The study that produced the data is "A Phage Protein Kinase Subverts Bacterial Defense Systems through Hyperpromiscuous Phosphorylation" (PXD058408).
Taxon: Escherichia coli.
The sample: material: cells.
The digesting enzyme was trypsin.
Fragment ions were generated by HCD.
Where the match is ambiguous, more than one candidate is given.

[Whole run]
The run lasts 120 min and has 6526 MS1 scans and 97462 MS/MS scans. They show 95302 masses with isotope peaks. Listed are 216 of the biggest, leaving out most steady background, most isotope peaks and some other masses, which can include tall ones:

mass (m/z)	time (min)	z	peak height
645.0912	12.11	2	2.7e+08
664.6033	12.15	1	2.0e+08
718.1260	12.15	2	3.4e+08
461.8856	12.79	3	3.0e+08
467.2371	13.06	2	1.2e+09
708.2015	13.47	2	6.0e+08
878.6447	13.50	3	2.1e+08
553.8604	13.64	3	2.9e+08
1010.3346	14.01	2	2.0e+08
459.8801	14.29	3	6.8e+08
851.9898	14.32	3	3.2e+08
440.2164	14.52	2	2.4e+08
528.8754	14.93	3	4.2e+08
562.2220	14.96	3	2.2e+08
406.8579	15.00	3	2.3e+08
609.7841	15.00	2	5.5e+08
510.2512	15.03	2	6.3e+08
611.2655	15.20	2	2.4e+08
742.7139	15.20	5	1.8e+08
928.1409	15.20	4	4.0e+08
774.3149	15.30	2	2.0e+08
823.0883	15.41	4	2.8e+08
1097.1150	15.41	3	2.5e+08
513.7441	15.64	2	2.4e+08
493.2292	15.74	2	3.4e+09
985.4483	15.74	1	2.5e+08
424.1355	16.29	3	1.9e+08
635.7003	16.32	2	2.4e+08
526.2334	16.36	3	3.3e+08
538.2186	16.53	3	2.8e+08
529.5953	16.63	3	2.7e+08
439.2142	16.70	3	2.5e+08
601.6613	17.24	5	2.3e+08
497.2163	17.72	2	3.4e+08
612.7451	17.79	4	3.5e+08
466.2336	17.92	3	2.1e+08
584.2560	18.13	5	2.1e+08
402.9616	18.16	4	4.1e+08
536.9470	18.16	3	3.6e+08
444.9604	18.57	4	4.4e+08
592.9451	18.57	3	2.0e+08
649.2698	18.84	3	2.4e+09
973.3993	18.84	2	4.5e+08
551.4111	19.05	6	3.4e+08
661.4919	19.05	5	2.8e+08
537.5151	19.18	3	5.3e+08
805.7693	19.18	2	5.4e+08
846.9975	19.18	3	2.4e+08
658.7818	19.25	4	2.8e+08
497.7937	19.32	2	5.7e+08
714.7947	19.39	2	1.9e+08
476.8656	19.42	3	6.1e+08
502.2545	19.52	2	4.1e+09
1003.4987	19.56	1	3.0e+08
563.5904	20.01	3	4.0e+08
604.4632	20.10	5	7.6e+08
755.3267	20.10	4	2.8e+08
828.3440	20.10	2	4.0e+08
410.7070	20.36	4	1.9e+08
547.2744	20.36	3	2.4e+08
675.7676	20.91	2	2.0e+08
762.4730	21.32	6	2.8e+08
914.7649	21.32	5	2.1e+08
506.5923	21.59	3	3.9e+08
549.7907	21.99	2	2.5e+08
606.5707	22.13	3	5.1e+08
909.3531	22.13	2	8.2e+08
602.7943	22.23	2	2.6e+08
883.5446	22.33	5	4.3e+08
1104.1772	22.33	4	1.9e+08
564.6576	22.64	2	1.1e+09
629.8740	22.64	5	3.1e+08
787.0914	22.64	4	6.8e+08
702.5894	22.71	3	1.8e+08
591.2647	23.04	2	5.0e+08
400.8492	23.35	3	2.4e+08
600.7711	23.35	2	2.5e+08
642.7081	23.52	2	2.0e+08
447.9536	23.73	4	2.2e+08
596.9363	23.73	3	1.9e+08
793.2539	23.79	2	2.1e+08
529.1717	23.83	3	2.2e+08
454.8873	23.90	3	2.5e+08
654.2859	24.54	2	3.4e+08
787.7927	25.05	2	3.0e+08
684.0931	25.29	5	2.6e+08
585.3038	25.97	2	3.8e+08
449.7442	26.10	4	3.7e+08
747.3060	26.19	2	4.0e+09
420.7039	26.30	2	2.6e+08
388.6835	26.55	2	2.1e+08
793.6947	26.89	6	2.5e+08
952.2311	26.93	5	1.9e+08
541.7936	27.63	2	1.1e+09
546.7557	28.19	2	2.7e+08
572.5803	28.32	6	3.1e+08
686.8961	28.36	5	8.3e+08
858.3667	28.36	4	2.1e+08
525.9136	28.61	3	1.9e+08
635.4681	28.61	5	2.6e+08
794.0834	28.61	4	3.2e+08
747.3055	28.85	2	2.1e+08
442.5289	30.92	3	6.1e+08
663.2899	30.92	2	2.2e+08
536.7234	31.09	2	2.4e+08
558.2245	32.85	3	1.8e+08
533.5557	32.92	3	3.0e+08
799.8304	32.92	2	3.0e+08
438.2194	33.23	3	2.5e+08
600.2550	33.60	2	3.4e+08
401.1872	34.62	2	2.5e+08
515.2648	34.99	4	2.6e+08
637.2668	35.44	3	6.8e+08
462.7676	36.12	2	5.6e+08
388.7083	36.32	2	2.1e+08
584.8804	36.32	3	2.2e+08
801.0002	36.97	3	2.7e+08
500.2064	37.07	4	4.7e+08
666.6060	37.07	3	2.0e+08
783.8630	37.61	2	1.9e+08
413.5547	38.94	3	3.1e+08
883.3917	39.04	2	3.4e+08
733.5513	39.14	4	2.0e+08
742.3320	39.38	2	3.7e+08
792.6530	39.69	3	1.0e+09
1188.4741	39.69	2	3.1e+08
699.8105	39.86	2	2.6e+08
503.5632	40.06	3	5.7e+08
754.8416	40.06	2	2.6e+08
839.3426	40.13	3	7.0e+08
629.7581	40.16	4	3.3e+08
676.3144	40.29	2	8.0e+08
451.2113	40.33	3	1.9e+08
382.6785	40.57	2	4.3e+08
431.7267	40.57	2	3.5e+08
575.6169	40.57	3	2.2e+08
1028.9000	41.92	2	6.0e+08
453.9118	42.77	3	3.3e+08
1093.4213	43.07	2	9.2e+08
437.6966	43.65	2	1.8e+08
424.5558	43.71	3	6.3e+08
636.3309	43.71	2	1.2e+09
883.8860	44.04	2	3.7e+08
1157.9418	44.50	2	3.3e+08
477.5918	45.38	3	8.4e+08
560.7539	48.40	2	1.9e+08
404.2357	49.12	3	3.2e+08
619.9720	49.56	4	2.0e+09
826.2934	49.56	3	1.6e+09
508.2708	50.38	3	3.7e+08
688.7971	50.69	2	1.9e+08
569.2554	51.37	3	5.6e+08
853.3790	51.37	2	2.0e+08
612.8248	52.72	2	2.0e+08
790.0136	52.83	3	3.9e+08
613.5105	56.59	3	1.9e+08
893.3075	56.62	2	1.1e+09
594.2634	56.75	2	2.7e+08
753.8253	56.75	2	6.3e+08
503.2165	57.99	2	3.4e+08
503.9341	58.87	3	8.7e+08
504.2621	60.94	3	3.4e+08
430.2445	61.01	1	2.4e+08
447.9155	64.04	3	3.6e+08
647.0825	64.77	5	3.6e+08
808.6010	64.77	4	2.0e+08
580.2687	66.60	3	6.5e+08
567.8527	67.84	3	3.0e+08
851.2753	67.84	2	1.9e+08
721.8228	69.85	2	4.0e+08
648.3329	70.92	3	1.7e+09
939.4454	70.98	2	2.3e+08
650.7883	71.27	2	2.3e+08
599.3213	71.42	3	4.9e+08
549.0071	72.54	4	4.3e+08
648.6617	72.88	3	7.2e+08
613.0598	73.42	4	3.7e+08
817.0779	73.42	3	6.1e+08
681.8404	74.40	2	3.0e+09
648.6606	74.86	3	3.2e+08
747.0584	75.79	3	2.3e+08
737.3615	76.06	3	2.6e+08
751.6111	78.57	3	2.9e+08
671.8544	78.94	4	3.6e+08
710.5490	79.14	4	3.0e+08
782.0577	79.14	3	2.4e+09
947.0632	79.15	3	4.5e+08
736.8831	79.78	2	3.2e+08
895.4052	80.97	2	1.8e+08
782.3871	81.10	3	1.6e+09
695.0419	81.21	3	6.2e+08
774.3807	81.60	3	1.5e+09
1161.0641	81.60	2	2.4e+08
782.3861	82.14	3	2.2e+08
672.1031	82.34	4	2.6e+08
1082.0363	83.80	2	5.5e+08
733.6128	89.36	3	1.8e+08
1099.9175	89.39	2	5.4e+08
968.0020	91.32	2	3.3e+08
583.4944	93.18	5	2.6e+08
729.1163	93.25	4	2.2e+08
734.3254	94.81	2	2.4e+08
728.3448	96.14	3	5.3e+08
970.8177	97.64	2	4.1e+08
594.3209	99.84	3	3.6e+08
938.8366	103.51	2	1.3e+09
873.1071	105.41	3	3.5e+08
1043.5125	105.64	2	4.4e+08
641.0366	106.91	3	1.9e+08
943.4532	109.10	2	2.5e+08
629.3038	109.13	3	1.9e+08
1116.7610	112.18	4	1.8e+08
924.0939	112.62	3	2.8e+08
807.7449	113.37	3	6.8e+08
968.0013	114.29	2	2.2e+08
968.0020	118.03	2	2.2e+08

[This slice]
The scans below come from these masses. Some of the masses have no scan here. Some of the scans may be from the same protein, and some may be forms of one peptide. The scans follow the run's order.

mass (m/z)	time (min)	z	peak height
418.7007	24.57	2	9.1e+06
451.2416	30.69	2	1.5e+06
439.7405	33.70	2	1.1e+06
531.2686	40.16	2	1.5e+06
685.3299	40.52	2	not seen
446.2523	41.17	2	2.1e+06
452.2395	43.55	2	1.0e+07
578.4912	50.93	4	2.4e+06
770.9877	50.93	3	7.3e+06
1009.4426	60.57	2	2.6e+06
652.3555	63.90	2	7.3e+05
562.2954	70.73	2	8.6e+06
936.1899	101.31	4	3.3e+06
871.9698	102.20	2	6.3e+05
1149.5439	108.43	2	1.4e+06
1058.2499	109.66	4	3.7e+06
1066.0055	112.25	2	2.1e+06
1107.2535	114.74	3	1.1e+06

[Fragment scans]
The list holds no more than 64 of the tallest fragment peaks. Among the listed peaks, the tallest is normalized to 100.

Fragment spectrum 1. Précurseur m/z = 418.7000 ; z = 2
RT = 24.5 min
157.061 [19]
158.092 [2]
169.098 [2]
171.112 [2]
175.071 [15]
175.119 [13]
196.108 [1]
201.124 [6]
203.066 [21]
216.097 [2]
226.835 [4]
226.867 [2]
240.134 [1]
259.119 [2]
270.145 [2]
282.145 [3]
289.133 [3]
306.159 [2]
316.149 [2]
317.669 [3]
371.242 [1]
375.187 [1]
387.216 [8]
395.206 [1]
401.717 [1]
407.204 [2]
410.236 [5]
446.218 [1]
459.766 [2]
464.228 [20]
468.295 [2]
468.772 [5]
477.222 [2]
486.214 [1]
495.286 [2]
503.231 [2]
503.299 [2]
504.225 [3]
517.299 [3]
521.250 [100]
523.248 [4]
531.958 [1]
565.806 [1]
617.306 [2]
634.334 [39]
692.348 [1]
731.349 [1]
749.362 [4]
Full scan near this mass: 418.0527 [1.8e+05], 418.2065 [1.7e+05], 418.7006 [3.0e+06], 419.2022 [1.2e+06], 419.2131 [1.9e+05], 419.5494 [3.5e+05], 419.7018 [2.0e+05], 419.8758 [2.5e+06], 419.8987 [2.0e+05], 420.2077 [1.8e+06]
Fragment matches: 158.092 [y1-NH3], 171.112 [int(LG)], 175.071 [a2], 175.119 [y1], 203.066 [b2], 216.097 [int(GGT)], 289.133 [y2-NH3], 306.159 [y2], 316.149 [b3], 317.669 [y6 2+], 375.187 [y7 2+], 407.204 [y3], 446.218 [y4-H2O], 464.228 [y4], 504.225 [y5-NH3], 521.250 [y5], 617.306 [y6-NH3], 634.334 [y6], 731.349 [y7-H2O], 749.362 [y7]
Peptide call: SDLGGTMR (confident, 99%)
Source protein: CTP synthase (pyrG, P0A7E7)

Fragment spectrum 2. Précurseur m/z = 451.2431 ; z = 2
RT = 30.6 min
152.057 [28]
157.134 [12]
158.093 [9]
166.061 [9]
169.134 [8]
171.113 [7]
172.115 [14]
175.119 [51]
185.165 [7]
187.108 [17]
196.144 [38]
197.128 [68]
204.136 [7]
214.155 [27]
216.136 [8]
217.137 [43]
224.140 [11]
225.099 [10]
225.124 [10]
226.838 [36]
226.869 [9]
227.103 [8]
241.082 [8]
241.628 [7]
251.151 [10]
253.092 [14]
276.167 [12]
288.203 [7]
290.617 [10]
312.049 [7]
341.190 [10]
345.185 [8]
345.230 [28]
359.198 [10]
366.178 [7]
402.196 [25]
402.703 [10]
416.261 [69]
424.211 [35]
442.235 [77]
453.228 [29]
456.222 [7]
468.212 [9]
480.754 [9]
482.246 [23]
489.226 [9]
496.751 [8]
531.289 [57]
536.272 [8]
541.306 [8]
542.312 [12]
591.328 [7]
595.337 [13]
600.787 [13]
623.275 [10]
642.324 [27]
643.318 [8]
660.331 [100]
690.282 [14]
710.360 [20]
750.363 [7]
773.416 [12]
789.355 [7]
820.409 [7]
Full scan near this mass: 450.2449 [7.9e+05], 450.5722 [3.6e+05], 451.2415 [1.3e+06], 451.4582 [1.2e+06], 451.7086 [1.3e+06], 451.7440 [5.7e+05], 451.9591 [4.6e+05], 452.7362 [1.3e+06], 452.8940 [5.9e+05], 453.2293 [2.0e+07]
Fragment matches: 158.093 [y1-NH3], 171.113 [int(GL)], 175.119 [y1], 214.155 [a2], 224.140 [b2-H2O], 225.124 [b2-NH3], 288.203 [y2], 416.261 [y4], 442.235 [precursor-H2O 2+], 468.212 [b4-H2O], 531.289 [y5], 642.324 [y6-H2O], 660.331 [y6], 773.416 [y7]
Peptide call: QIEDAGLR (confident, 99%)
Source protein: CTP synthase (pyrG, P0A7E7)

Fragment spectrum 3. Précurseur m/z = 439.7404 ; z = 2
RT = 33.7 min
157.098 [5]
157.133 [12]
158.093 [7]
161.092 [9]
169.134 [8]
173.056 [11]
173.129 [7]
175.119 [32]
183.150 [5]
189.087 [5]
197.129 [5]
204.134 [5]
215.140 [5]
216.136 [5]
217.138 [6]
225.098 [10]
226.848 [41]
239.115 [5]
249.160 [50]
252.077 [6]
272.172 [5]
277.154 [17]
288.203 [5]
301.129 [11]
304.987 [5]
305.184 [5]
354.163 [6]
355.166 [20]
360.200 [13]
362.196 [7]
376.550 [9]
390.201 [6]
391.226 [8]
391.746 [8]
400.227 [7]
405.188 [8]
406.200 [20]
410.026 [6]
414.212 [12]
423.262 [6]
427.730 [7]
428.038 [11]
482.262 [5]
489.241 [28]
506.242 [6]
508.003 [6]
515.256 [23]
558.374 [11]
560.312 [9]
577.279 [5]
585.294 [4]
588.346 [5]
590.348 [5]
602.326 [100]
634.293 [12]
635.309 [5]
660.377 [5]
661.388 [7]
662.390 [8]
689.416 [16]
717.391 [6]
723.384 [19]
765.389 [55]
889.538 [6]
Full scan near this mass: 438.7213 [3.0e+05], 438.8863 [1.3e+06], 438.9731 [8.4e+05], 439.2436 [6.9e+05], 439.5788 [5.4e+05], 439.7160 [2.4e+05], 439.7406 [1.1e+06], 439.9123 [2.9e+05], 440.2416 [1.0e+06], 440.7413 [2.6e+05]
Fragment matches: 158.093 [y1-NH3], 175.119 [y1], 249.160 [a2], 277.154 [b2], 360.200 [y3], 406.200 [int(YLE)], 489.241 [y4], 585.294 [y5-NH3], 602.326 [y5], 765.389 [y6]
Peptide call: IYLEQGR (confident, 99%)
Source protein: Glucose-1-phosphate thymidylyltransferase 1 (rfbA, P37744)

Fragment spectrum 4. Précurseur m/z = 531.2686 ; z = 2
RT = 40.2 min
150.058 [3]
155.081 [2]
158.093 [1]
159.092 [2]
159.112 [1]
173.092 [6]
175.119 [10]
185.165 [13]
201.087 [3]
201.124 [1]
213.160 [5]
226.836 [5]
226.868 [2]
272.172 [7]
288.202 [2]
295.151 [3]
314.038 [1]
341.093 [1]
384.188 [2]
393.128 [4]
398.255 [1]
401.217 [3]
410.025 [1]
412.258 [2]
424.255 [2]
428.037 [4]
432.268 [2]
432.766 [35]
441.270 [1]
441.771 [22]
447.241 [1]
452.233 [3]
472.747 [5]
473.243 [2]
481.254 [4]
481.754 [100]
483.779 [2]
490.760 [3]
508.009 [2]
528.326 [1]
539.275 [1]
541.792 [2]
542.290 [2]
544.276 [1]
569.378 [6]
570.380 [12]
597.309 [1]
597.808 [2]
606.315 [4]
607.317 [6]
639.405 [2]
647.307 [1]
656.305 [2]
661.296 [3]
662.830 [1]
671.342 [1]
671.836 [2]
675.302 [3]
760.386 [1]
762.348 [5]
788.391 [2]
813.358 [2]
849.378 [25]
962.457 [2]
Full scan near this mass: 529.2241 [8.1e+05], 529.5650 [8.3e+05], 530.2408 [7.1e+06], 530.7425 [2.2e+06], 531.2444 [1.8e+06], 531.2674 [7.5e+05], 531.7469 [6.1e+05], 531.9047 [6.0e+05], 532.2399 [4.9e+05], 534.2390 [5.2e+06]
Fragment matches: 158.093 [y1-NH3], 175.119 [y1], 185.165 [a2], 213.160 [b2], 384.188 [y3-NH3], 401.217 [y3], 661.296 [y5], 762.348 [y6], 849.378 [y7], 962.457 [y8]
Peptide call: VLSTEMPER (confident, 99%)
Source protein: Aromatic-amino-acid aminotransferase (tyrB, P04693)

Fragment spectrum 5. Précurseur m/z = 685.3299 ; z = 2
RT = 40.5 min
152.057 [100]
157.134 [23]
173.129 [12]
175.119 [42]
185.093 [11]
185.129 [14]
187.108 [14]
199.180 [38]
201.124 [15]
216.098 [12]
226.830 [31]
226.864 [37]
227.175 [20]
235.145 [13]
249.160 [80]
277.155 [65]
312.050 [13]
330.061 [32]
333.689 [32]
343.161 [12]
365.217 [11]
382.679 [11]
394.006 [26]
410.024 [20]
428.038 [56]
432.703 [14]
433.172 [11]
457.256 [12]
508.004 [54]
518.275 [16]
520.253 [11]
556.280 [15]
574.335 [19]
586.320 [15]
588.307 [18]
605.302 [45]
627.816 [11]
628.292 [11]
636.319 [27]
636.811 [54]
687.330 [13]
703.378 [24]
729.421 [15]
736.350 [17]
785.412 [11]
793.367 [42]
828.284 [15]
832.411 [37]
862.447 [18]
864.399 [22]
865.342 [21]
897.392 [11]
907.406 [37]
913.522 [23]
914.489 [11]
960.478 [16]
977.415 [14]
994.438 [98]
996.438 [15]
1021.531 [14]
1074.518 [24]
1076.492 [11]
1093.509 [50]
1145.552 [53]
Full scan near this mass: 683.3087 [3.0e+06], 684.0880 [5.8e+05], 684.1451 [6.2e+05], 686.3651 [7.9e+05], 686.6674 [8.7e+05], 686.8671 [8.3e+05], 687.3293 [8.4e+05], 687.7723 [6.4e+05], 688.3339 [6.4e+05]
Fragment matches: 175.119 [y1], 216.098 [int(SAG)], 249.160 [a2], 277.155 [b2], 518.275 [y5], 605.302 [y6], 736.350 [y7], 793.367 [y8], 907.406 [y9], 977.415 [y10-NH3], 994.438 [y10], 1076.492 [b11-H2O], 1093.509 [y11]
Peptide call: LYVSNGMSAGNTR (confident, 99%)
Source protein: Ribosomal protein S12 methylthiotransferase accessory factor YcaO (ycaO, P75838)

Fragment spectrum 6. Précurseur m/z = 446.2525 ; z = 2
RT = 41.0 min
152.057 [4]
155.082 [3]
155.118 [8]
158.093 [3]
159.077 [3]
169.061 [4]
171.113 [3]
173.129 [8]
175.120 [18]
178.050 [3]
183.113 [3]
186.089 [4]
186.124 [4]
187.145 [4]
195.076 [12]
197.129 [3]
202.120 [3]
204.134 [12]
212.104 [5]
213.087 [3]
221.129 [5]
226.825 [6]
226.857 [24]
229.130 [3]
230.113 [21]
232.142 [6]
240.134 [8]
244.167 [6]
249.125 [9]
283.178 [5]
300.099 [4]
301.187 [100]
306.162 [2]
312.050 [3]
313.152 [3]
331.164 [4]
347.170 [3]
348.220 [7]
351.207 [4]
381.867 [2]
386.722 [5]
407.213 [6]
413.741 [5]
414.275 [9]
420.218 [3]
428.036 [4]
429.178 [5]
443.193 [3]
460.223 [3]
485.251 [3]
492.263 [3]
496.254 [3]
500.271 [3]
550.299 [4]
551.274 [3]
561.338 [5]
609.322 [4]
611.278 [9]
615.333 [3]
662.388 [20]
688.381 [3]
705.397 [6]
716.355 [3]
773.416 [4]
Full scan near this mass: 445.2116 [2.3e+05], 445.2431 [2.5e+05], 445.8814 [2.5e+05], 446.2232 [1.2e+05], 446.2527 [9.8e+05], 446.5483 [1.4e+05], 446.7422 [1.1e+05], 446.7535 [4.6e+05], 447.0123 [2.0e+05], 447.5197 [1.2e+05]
Fragment matches: 155.082 [int(PG)], 186.124 [y2-H2O], 202.120 [a2], 204.134 [y2], 212.104 [b2-H2O], 213.087 [b2-NH3], 221.129 [int(TF-CO)], 230.113 [b2], 249.125 [int(TF)], 283.178 [y3-H2O], 301.187 [y3], 313.152 [b3-H2O], 331.164 [b3], 386.722 [y7-H2O 2+], 414.275 [y4], 460.223 [b4-H2O], 561.338 [y5], 662.388 [y6], 773.416 [y7-NH3]
Peptide call: TQTFIPGK (confident, 99%)
Source protein: Ribosomal protein S12 methylthiotransferase accessory factor YcaO (ycaO, P75838)

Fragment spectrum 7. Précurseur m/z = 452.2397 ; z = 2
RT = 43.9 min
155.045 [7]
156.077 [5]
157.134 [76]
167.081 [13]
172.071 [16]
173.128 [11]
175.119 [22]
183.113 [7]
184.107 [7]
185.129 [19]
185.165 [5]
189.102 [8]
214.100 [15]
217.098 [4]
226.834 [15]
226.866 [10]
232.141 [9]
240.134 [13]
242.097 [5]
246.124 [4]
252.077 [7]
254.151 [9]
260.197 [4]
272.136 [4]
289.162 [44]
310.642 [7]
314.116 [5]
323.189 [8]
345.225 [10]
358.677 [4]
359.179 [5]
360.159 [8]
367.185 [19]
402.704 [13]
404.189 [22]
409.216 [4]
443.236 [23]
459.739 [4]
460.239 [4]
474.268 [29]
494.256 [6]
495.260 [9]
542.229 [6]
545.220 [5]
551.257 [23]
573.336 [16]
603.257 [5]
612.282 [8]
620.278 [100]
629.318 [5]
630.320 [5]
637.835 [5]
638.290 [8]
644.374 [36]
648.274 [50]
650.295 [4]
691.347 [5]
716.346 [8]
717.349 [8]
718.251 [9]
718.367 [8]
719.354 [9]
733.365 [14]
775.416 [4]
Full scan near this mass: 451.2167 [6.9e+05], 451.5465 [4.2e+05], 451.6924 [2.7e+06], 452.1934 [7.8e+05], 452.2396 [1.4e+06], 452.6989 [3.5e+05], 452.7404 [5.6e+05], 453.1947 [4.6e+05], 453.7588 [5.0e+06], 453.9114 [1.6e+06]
Fragment matches: 175.119 [y1], 232.141 [y2], 242.097 [b2-H2O], 314.116 [b3-NH3], 345.225 [y3], 443.236 [precursor-H2O 2+], 474.268 [y4], 542.229 [b5-NH3], 573.336 [y5], 644.374 [y6], 775.416 [y7]
Peptide call: QMAVEIGR (confident, 99%)
Source protein: CTP synthase (pyrG, P0A7E7)

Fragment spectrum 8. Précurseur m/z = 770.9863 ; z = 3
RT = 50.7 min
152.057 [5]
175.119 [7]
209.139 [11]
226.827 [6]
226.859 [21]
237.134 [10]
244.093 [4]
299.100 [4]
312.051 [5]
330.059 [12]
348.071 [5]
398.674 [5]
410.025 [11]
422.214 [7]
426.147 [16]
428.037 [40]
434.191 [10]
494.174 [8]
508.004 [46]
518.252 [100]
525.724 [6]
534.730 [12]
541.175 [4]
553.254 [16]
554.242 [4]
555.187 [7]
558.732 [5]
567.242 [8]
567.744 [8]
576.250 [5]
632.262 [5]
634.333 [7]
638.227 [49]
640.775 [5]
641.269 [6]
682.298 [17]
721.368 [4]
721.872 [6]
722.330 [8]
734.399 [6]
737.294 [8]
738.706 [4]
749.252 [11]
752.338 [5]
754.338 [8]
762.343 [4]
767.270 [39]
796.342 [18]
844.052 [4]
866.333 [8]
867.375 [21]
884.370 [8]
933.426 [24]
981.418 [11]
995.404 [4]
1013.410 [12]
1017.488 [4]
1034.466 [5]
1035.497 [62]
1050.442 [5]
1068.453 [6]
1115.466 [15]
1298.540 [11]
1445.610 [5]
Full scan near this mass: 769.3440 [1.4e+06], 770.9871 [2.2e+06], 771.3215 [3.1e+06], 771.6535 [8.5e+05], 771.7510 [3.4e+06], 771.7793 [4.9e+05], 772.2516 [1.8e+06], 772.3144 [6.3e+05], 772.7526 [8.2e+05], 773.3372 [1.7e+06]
Fragment matches: 209.139 [a2], 237.134 [b2], 398.674 [b7 2+], 422.214 [b4], 434.191 [b8 2+], 525.724 [b10-H2O 2+], 534.730 [b10 2+], 553.254 [b5], 555.187 [y2], 576.250 [b11-H2O 2+], 640.775 [b12-H2O 2+], 641.269 [b12-NH3 2+], 682.298 [b6], 749.252 [y4-H2O], 767.270 [y4], 796.342 [b7], 866.333 [y5], 867.375 [b8], 981.418 [b9], 995.404 [y6-H2O], 1013.410 [y6], 1050.442 [b10-H2O], 1068.453 [b10], 1298.540 [b12], 1445.610 [b13]
Peptide call: HVANMENANSTEFVPDC(gsh)K (probable, 85%) / something unlisted (unlikely, 15%)
Source protein: CTP synthase (pyrG, P0A7E7)

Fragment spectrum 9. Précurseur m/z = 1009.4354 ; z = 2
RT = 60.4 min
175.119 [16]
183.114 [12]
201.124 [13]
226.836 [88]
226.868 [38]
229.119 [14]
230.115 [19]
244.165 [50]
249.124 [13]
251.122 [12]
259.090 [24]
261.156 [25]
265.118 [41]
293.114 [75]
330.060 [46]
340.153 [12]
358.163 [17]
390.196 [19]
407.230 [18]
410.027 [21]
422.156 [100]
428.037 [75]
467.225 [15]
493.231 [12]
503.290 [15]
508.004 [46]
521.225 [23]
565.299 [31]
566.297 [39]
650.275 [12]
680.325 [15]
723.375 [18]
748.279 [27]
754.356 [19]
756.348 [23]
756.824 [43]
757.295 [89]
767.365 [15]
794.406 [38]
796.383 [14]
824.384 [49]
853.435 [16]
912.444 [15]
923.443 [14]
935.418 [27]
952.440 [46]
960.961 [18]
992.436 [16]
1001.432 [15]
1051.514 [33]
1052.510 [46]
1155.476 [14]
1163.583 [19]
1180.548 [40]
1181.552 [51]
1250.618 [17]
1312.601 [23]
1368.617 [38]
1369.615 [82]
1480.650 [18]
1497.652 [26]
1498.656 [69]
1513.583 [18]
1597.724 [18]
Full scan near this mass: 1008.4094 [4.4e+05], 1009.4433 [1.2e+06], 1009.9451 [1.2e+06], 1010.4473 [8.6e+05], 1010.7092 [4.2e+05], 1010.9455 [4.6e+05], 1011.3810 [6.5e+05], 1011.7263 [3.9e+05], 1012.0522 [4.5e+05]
Fragment matches: 244.165 [y2], 265.118 [a2], 293.114 [b2], 340.153 [int(EEV-H2O)], 358.163 [int(EEV)], 407.230 [y3], 422.156 [b3], 493.231 [a4], 521.225 [b4], 565.299 [y5], 650.275 [b5], 680.325 [y6], 767.365 [y7], 824.384 [y8], 935.418 [y9-NH3], 952.440 [y9], 1051.514 [y10], 1180.548 [y11], 1181.552 [y11 13C], 1368.617 [y13], 1497.652 [y14]
Peptide call: YEEVEGMEVQGSDGTYPK (confident, 99%)

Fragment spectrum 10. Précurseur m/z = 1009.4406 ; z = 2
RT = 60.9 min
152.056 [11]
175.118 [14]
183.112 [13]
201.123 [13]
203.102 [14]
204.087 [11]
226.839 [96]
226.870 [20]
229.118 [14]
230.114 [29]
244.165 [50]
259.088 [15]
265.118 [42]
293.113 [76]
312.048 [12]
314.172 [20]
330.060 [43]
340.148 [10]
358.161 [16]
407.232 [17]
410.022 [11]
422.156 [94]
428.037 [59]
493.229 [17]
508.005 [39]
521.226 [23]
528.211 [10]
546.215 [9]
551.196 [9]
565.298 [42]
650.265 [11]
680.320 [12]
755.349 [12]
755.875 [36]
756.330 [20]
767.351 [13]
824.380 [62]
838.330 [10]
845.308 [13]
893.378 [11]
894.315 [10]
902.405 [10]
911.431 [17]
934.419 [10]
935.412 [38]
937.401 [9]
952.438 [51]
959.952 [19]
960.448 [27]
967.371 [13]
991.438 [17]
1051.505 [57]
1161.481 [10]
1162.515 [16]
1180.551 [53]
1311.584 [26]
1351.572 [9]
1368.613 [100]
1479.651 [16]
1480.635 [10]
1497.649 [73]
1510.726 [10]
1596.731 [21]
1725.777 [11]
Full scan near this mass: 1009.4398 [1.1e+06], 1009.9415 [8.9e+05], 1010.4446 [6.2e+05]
The same precursor as scan 9. Shared peaks include that scan's y6, y7, y8, y9, y10, y11, y13 and y14.
Fragment matches: 201.123 [int(EV-CO)], 229.118 [int(EV)], 244.165 [y2], 265.118 [a2], 293.113 [b2], 340.148 [int(EEV-H2O)], 358.161 [int(EEV)], 407.232 [y3], 422.156 [b3], 493.229 [a4], 521.226 [b4], 565.298 [y5], 650.265 [b5], 680.320 [y6], 767.351 [y7], 824.380 [y8], 838.330 [b7], 934.419 [y9-H2O], 935.412 [y9-NH3], 952.438 [y9], 967.371 [b8], 1051.505 [y10], 1180.551 [y11], 1311.584 [y12], 1351.572 [y13-NH3], 1368.613 [y13], 1479.651 [y14-H2O], 1480.635 [y14-NH3], 1497.649 [y14], 1596.731 [y15], 1725.777 [y16]
Peptide call: YEEVEGMEVQGSDGTYPK (confident, 99%)

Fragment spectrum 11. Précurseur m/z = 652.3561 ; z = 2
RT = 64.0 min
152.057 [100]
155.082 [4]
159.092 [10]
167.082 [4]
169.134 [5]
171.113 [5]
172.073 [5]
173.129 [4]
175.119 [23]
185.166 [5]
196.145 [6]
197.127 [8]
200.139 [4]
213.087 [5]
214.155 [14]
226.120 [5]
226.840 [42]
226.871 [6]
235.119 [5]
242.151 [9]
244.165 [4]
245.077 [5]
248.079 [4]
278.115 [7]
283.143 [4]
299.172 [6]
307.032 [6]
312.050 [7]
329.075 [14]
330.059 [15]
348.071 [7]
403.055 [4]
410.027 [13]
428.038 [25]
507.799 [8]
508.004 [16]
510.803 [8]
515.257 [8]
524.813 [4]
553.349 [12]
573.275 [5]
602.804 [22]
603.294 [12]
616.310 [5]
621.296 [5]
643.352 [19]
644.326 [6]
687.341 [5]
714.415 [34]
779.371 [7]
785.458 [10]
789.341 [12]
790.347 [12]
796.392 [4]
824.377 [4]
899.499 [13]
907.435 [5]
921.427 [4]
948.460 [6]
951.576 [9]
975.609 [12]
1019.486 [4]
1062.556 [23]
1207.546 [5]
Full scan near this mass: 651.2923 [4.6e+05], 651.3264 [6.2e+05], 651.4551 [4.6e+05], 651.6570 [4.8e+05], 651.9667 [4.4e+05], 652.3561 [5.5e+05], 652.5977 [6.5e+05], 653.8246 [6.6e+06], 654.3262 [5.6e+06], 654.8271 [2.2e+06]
Fragment matches: 175.119 [y1], 214.155 [a2], 242.151 [b2], 573.275 [b5-NH3], 643.352 [precursor-H2O 2+], 687.341 [b6], 714.415 [y6], 785.458 [y7], 899.499 [y8], 1062.556 [y9]
Peptide call: QLYNAPTIVER (confident, 99%)
Source protein: CTP synthase (pyrG, P0A7E7)

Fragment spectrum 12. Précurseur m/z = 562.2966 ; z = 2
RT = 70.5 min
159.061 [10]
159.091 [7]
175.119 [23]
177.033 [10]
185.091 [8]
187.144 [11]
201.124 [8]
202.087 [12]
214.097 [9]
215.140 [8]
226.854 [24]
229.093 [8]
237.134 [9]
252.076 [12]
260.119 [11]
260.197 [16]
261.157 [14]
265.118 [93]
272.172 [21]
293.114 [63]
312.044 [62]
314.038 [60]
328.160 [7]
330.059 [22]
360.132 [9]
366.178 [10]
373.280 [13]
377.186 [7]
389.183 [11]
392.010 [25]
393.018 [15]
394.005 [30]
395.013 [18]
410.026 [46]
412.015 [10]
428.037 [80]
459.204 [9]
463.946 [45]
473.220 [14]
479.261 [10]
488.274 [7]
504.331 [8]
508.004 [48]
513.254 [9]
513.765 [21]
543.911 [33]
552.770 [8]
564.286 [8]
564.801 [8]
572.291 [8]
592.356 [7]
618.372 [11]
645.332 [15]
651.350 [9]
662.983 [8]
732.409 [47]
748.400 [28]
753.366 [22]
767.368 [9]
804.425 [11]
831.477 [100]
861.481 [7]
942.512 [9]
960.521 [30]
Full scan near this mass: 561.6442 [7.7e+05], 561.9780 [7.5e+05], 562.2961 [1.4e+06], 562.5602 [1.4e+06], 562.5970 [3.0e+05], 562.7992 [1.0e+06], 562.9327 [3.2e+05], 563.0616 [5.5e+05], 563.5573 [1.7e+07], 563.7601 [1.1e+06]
Fragment matches: 260.197 [y2], 265.118 [a2], 293.114 [b2], 328.160 [int(VNN)], 360.132 [int(NNM)], 373.280 [y3], 459.204 [int(VNNM)], 473.220 [int(NNML)], 618.372 [y5], 732.409 [y6], 831.477 [y7], 942.512 [y8-H2O], 960.521 [y8]
Peptide call: YEVNNMLLK (confident, 99%)
Source protein: CTP synthase (pyrG, P0A7E7)

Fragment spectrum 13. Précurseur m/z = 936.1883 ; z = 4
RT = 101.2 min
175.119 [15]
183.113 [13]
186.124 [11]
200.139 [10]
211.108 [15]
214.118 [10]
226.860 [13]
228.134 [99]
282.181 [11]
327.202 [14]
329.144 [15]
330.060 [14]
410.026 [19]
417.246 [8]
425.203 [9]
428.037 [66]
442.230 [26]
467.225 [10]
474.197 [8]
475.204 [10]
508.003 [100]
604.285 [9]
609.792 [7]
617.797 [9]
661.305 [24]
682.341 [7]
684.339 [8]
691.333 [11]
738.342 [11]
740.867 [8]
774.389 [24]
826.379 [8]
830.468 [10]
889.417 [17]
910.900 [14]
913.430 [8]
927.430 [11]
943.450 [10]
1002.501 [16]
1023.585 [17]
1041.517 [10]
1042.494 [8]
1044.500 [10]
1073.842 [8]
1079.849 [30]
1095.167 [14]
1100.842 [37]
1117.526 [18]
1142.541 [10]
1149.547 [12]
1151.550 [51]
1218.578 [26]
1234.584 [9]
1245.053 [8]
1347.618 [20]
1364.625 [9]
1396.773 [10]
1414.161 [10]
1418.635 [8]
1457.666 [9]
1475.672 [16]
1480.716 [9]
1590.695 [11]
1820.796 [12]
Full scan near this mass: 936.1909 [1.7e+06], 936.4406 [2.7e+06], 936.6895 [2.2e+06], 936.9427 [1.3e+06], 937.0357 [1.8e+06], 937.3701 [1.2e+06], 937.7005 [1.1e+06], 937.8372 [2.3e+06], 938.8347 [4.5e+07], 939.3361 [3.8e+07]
Fragment matches: 175.119 [y1], 186.124 [int(NV-CO)], 200.139 [a2], 211.108 [b2-NH3], 214.118 [int(NV)], 228.134 [b2], 327.202 [b3], 329.144 [int(NVD)], 425.203 [b4-NH3], 442.230 [b4], 467.225 [y3], 604.285 [y4], 609.792 [y10 2+], 661.305 [y5], 738.342 [y13 2+], 774.389 [y6], 889.417 [y7], 910.900 [y16 2+], 1002.501 [y8], 1100.842 [y30 3+], 1117.526 [y9], 1218.578 [y10], 1245.053 [y22 2+], 1347.618 [y11], 1414.161 [y25 2+], 1457.666 [y26 2+], 1475.672 [y13], 1590.695 [y14], 1820.796 [y16]
Peptide call: INVDPGTMSPIQHGEVFVTEDGAETDLDLGHYER (confident, 99%)
Source protein: CTP synthase (pyrG, P0A7E7)

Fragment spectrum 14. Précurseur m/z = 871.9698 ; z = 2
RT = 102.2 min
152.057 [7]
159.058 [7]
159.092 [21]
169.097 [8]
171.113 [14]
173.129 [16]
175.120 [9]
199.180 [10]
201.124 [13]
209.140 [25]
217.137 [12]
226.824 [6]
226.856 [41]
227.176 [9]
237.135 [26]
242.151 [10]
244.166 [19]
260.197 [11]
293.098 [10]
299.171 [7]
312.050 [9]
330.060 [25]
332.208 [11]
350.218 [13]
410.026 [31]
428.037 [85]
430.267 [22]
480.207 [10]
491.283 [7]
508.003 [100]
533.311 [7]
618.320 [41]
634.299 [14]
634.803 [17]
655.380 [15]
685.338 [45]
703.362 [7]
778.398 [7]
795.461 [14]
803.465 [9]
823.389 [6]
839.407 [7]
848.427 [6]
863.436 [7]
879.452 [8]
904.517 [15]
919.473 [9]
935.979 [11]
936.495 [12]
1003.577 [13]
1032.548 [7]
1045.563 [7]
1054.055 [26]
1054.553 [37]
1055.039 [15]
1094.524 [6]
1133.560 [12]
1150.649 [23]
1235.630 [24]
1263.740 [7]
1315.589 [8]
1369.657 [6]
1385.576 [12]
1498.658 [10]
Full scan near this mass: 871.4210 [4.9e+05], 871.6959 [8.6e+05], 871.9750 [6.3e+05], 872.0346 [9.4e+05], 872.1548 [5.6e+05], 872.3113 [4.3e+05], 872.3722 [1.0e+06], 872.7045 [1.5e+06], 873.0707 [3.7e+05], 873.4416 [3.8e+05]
Fragment matches: 480.207 [b4], 491.283 [y5], 803.465 [y9], 904.517 [y10], 1003.577 [y11], 1150.649 [y12], 1235.630 [b12-NH3], 1263.740 [y13]
Peptide call: TTNYIFVTGGVVSSLGK (probable, 90%)
Source protein: CTP synthase (pyrG, P0A7E7)

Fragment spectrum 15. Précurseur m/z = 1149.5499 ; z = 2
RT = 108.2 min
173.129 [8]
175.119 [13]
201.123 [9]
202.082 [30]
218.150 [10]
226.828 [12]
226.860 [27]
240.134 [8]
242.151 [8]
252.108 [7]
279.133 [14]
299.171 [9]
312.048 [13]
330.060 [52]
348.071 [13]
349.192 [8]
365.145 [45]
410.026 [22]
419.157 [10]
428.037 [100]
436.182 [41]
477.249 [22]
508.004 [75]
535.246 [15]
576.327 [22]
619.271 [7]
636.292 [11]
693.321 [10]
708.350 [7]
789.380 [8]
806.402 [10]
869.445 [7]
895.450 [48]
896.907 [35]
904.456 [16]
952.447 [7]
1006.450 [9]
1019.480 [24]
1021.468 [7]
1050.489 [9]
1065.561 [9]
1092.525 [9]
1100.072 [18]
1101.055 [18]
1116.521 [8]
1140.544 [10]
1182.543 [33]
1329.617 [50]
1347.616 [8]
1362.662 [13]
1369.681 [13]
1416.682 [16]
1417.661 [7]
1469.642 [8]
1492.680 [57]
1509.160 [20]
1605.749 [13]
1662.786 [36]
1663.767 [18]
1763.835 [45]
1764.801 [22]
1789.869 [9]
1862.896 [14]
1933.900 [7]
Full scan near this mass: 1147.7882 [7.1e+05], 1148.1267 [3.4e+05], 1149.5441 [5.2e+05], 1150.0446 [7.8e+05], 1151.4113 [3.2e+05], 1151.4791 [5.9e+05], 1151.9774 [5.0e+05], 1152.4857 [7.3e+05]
Fragment matches: 201.123 [y2-NH3], 202.082 [b2], 218.150 [y2], 349.192 [y3], 365.145 [b3], 419.157 [b4-NH3], 436.182 [b4], 477.249 [y4], 535.246 [b5], 619.271 [b6-NH3], 636.292 [b6], 693.321 [b7], 789.380 [b8-NH3], 806.402 [b8], 904.456 [y8], 952.447 [b9-NH3], 1019.480 [y9], 1116.521 [b10], 1140.544 [precursor-H2O 2+], 1182.543 [y10], 1329.617 [y11], 1492.680 [y12], 1605.749 [y13], 1662.786 [y14], 1763.835 [y15], 1862.896 [y16]
Peptide call: SNYAVTGLYFYDNDVVQMAK (probable, 90%)
Source protein: Glucose-1-phosphate thymidylyltransferase 1 (rfbA, P37744)

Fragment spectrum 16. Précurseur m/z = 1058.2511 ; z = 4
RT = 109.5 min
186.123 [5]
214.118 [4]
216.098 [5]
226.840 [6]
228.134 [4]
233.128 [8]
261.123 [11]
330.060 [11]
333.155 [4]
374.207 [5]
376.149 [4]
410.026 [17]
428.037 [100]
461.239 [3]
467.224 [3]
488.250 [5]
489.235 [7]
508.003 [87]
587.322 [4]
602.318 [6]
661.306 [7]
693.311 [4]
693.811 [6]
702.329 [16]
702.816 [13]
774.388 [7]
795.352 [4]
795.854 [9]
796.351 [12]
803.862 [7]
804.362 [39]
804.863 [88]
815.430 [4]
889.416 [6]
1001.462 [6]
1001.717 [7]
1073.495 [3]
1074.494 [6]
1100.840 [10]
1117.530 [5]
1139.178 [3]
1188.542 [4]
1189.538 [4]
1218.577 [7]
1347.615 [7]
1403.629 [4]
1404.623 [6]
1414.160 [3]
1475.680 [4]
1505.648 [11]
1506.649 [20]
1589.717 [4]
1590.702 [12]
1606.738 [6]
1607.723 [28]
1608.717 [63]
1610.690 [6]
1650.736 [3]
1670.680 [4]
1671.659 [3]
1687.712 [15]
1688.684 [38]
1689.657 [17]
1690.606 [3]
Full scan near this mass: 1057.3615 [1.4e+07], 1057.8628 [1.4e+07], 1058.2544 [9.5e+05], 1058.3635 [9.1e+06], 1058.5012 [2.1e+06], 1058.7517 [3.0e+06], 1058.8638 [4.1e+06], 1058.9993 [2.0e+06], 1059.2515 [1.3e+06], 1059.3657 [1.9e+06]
Relative to scan 13, the neutral mass is about 488.25 Da heavier. Shared peaks include that scan's y7, y9, y10, y11, y13, y14, y25 2+ and y30 3+.
Fragment matches: 461.239 [a4], 467.224 [y3], 489.235 [b4], 602.318 [b5], 661.306 [y5], 774.388 [y6], 795.854 [y14 2+], 796.351 [y14 2+ 13C], 815.430 [b7], 889.416 [y7], 1074.494 [y19-H2O 2+], 1100.840 [y30 3+], 1117.530 [y9], 1139.178 [y31 3+], 1218.577 [y10], 1347.615 [y11], 1414.160 [y25 2+], 1475.680 [y13], 1590.702 [y14]
Peptide call: LDPYINVDPGTMSPIQHGEVFVTEDGAETDLDLGHYER (probable, 90%)
Source protein: CTP synthase (pyrG, P0A7E7)

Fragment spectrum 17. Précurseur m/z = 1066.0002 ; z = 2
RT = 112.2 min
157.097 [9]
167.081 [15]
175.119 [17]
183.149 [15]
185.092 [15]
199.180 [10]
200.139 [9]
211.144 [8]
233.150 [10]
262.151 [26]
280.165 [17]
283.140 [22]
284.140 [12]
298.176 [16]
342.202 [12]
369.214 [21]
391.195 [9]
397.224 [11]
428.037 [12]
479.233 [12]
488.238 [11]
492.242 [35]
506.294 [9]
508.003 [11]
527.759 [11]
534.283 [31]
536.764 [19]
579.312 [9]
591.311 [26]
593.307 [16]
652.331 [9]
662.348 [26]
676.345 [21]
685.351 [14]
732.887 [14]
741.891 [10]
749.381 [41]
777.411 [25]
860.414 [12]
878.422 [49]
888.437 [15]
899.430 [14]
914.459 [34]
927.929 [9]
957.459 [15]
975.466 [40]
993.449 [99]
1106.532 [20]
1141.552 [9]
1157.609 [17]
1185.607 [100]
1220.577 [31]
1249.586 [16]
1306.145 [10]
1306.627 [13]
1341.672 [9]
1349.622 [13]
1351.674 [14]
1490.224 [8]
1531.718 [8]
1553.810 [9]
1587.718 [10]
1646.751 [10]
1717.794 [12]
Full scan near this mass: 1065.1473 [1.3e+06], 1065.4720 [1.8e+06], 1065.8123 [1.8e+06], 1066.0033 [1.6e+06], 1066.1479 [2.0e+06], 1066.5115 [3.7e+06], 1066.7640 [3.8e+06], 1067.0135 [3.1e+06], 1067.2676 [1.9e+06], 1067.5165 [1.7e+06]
Fragment matches: 175.119 [y1], 899.430 [y16 2+], 914.459 [y8], 1587.718 [y14]
Peptide call: WFPLTENDDVPEGLLDDR (probable, 90%)
Source protein: Ribosomal protein S12 methylthiotransferase accessory factor YcaO (ycaO, P75838)

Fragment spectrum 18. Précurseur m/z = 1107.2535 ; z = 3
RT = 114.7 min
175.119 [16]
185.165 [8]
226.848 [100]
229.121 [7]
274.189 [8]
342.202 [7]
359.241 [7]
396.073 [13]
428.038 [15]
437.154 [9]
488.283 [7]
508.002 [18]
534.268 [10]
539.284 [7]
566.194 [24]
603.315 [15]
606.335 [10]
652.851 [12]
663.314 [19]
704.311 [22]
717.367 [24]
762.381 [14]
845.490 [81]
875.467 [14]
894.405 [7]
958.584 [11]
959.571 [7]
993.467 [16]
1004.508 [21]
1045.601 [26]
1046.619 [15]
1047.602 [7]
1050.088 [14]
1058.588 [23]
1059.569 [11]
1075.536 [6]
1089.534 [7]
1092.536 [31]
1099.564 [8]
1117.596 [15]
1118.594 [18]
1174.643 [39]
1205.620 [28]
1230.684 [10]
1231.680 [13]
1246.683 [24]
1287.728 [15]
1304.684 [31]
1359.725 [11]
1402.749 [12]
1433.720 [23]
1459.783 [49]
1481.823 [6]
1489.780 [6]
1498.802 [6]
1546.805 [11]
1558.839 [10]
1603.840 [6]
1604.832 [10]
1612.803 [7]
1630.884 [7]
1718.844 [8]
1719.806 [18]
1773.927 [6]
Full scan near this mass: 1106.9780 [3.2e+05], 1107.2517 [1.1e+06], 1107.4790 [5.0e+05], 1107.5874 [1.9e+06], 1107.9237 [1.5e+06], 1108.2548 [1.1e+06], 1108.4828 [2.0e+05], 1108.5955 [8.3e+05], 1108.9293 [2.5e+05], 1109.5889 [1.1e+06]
Fragment matches: 175.119 [y1], 185.165 [a2], 229.121 [int(VE)], 342.202 [b3], 359.241 [y3], 488.283 [y4], 603.315 [b12 2+], 652.851 [b13 2+], 717.367 [b14 2+], 845.490 [y7], 894.405 [b9], 958.584 [y8], 993.467 [b10], 1045.601 [y9], 1092.536 [b11], 1174.643 [y10], 1205.620 [b12], 1287.728 [y11], 1304.684 [b13], 1359.725 [y26-NH3 2+], 1402.749 [y12], 1433.720 [b14], 1459.783 [y13], 1489.780 [y29 2+], 1546.805 [b15], 1558.839 [y14], 1603.840 [b16], 1604.832 [b16 13C], 1773.927 [y17]
Peptide call: VLEGGEGHDVVLVEIGGTVGDIESLPFLEAIR (confident, 99%)
Source protein: CTP synthase (pyrG, P0A7E7)

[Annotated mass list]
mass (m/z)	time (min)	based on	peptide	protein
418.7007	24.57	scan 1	SDLGGTMR	pyrG
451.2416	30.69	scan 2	QIEDAGLR	pyrG
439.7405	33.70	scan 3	IYLEQGR	rfbA
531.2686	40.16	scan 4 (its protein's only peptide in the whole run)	VLSTEMPER	tyrB (rests on one peptide)
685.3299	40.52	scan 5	LYVSNGMSAGNTR	ycaO
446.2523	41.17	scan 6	TQTFIPGK	ycaO
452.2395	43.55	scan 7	QMAVEIGR	pyrG
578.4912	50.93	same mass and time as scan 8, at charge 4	HVANMENANSTEFVPDC(gsh)K	pyrG
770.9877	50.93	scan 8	HVANMENANSTEFVPDC(gsh)K	pyrG
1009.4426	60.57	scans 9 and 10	YEEVEGMEVQGSDGTYPK	-
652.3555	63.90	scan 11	QLYNAPTIVER	pyrG
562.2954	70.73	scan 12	YEVNNMLLK	pyrG
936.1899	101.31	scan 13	INVDPGTMSPIQHGEVFVTEDGAETDLDLGHYER	pyrG
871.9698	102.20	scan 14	TTNYIFVTGGVVSSLGK	pyrG
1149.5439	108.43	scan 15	SNYAVTGLYFYDNDVVQMAK	rfbA
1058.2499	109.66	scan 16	LDPYINVDPGTMSPIQHGEVFVTEDGAETDLDLGHYER	pyrG
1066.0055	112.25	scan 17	WFPLTENDDVPEGLLDDR	ycaO
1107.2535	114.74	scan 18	VLEGGEGHDVVLVEIGGTVGDIESLPFLEAIR	pyrG

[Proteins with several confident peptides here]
- Scans 1, 2, 7, 8, 11, 12, 13, 14, 16 and 18: 10 peptides of CTP synthase (pyrG, P0A7E7). These scans cover residues 2-18, 41-78, 127-166, 392-409, 433-440, 456-466 and 471-487 of its 545 residues.
- Scans 3 and 15: 2 peptides of Glucose-1-phosphate thymidylyltransferase 1 (rfbA, P37744). These scans cover residues 169-188 and 206-212 of its 293 residues.
- Scans 5, 6 and 17: 3 peptides of Ribosomal protein S12 methylthiotransferase accessory factor YcaO (ycaO, P75838). These scans cover residues 2-9, 108-125 and 177-189 of its 586 residues.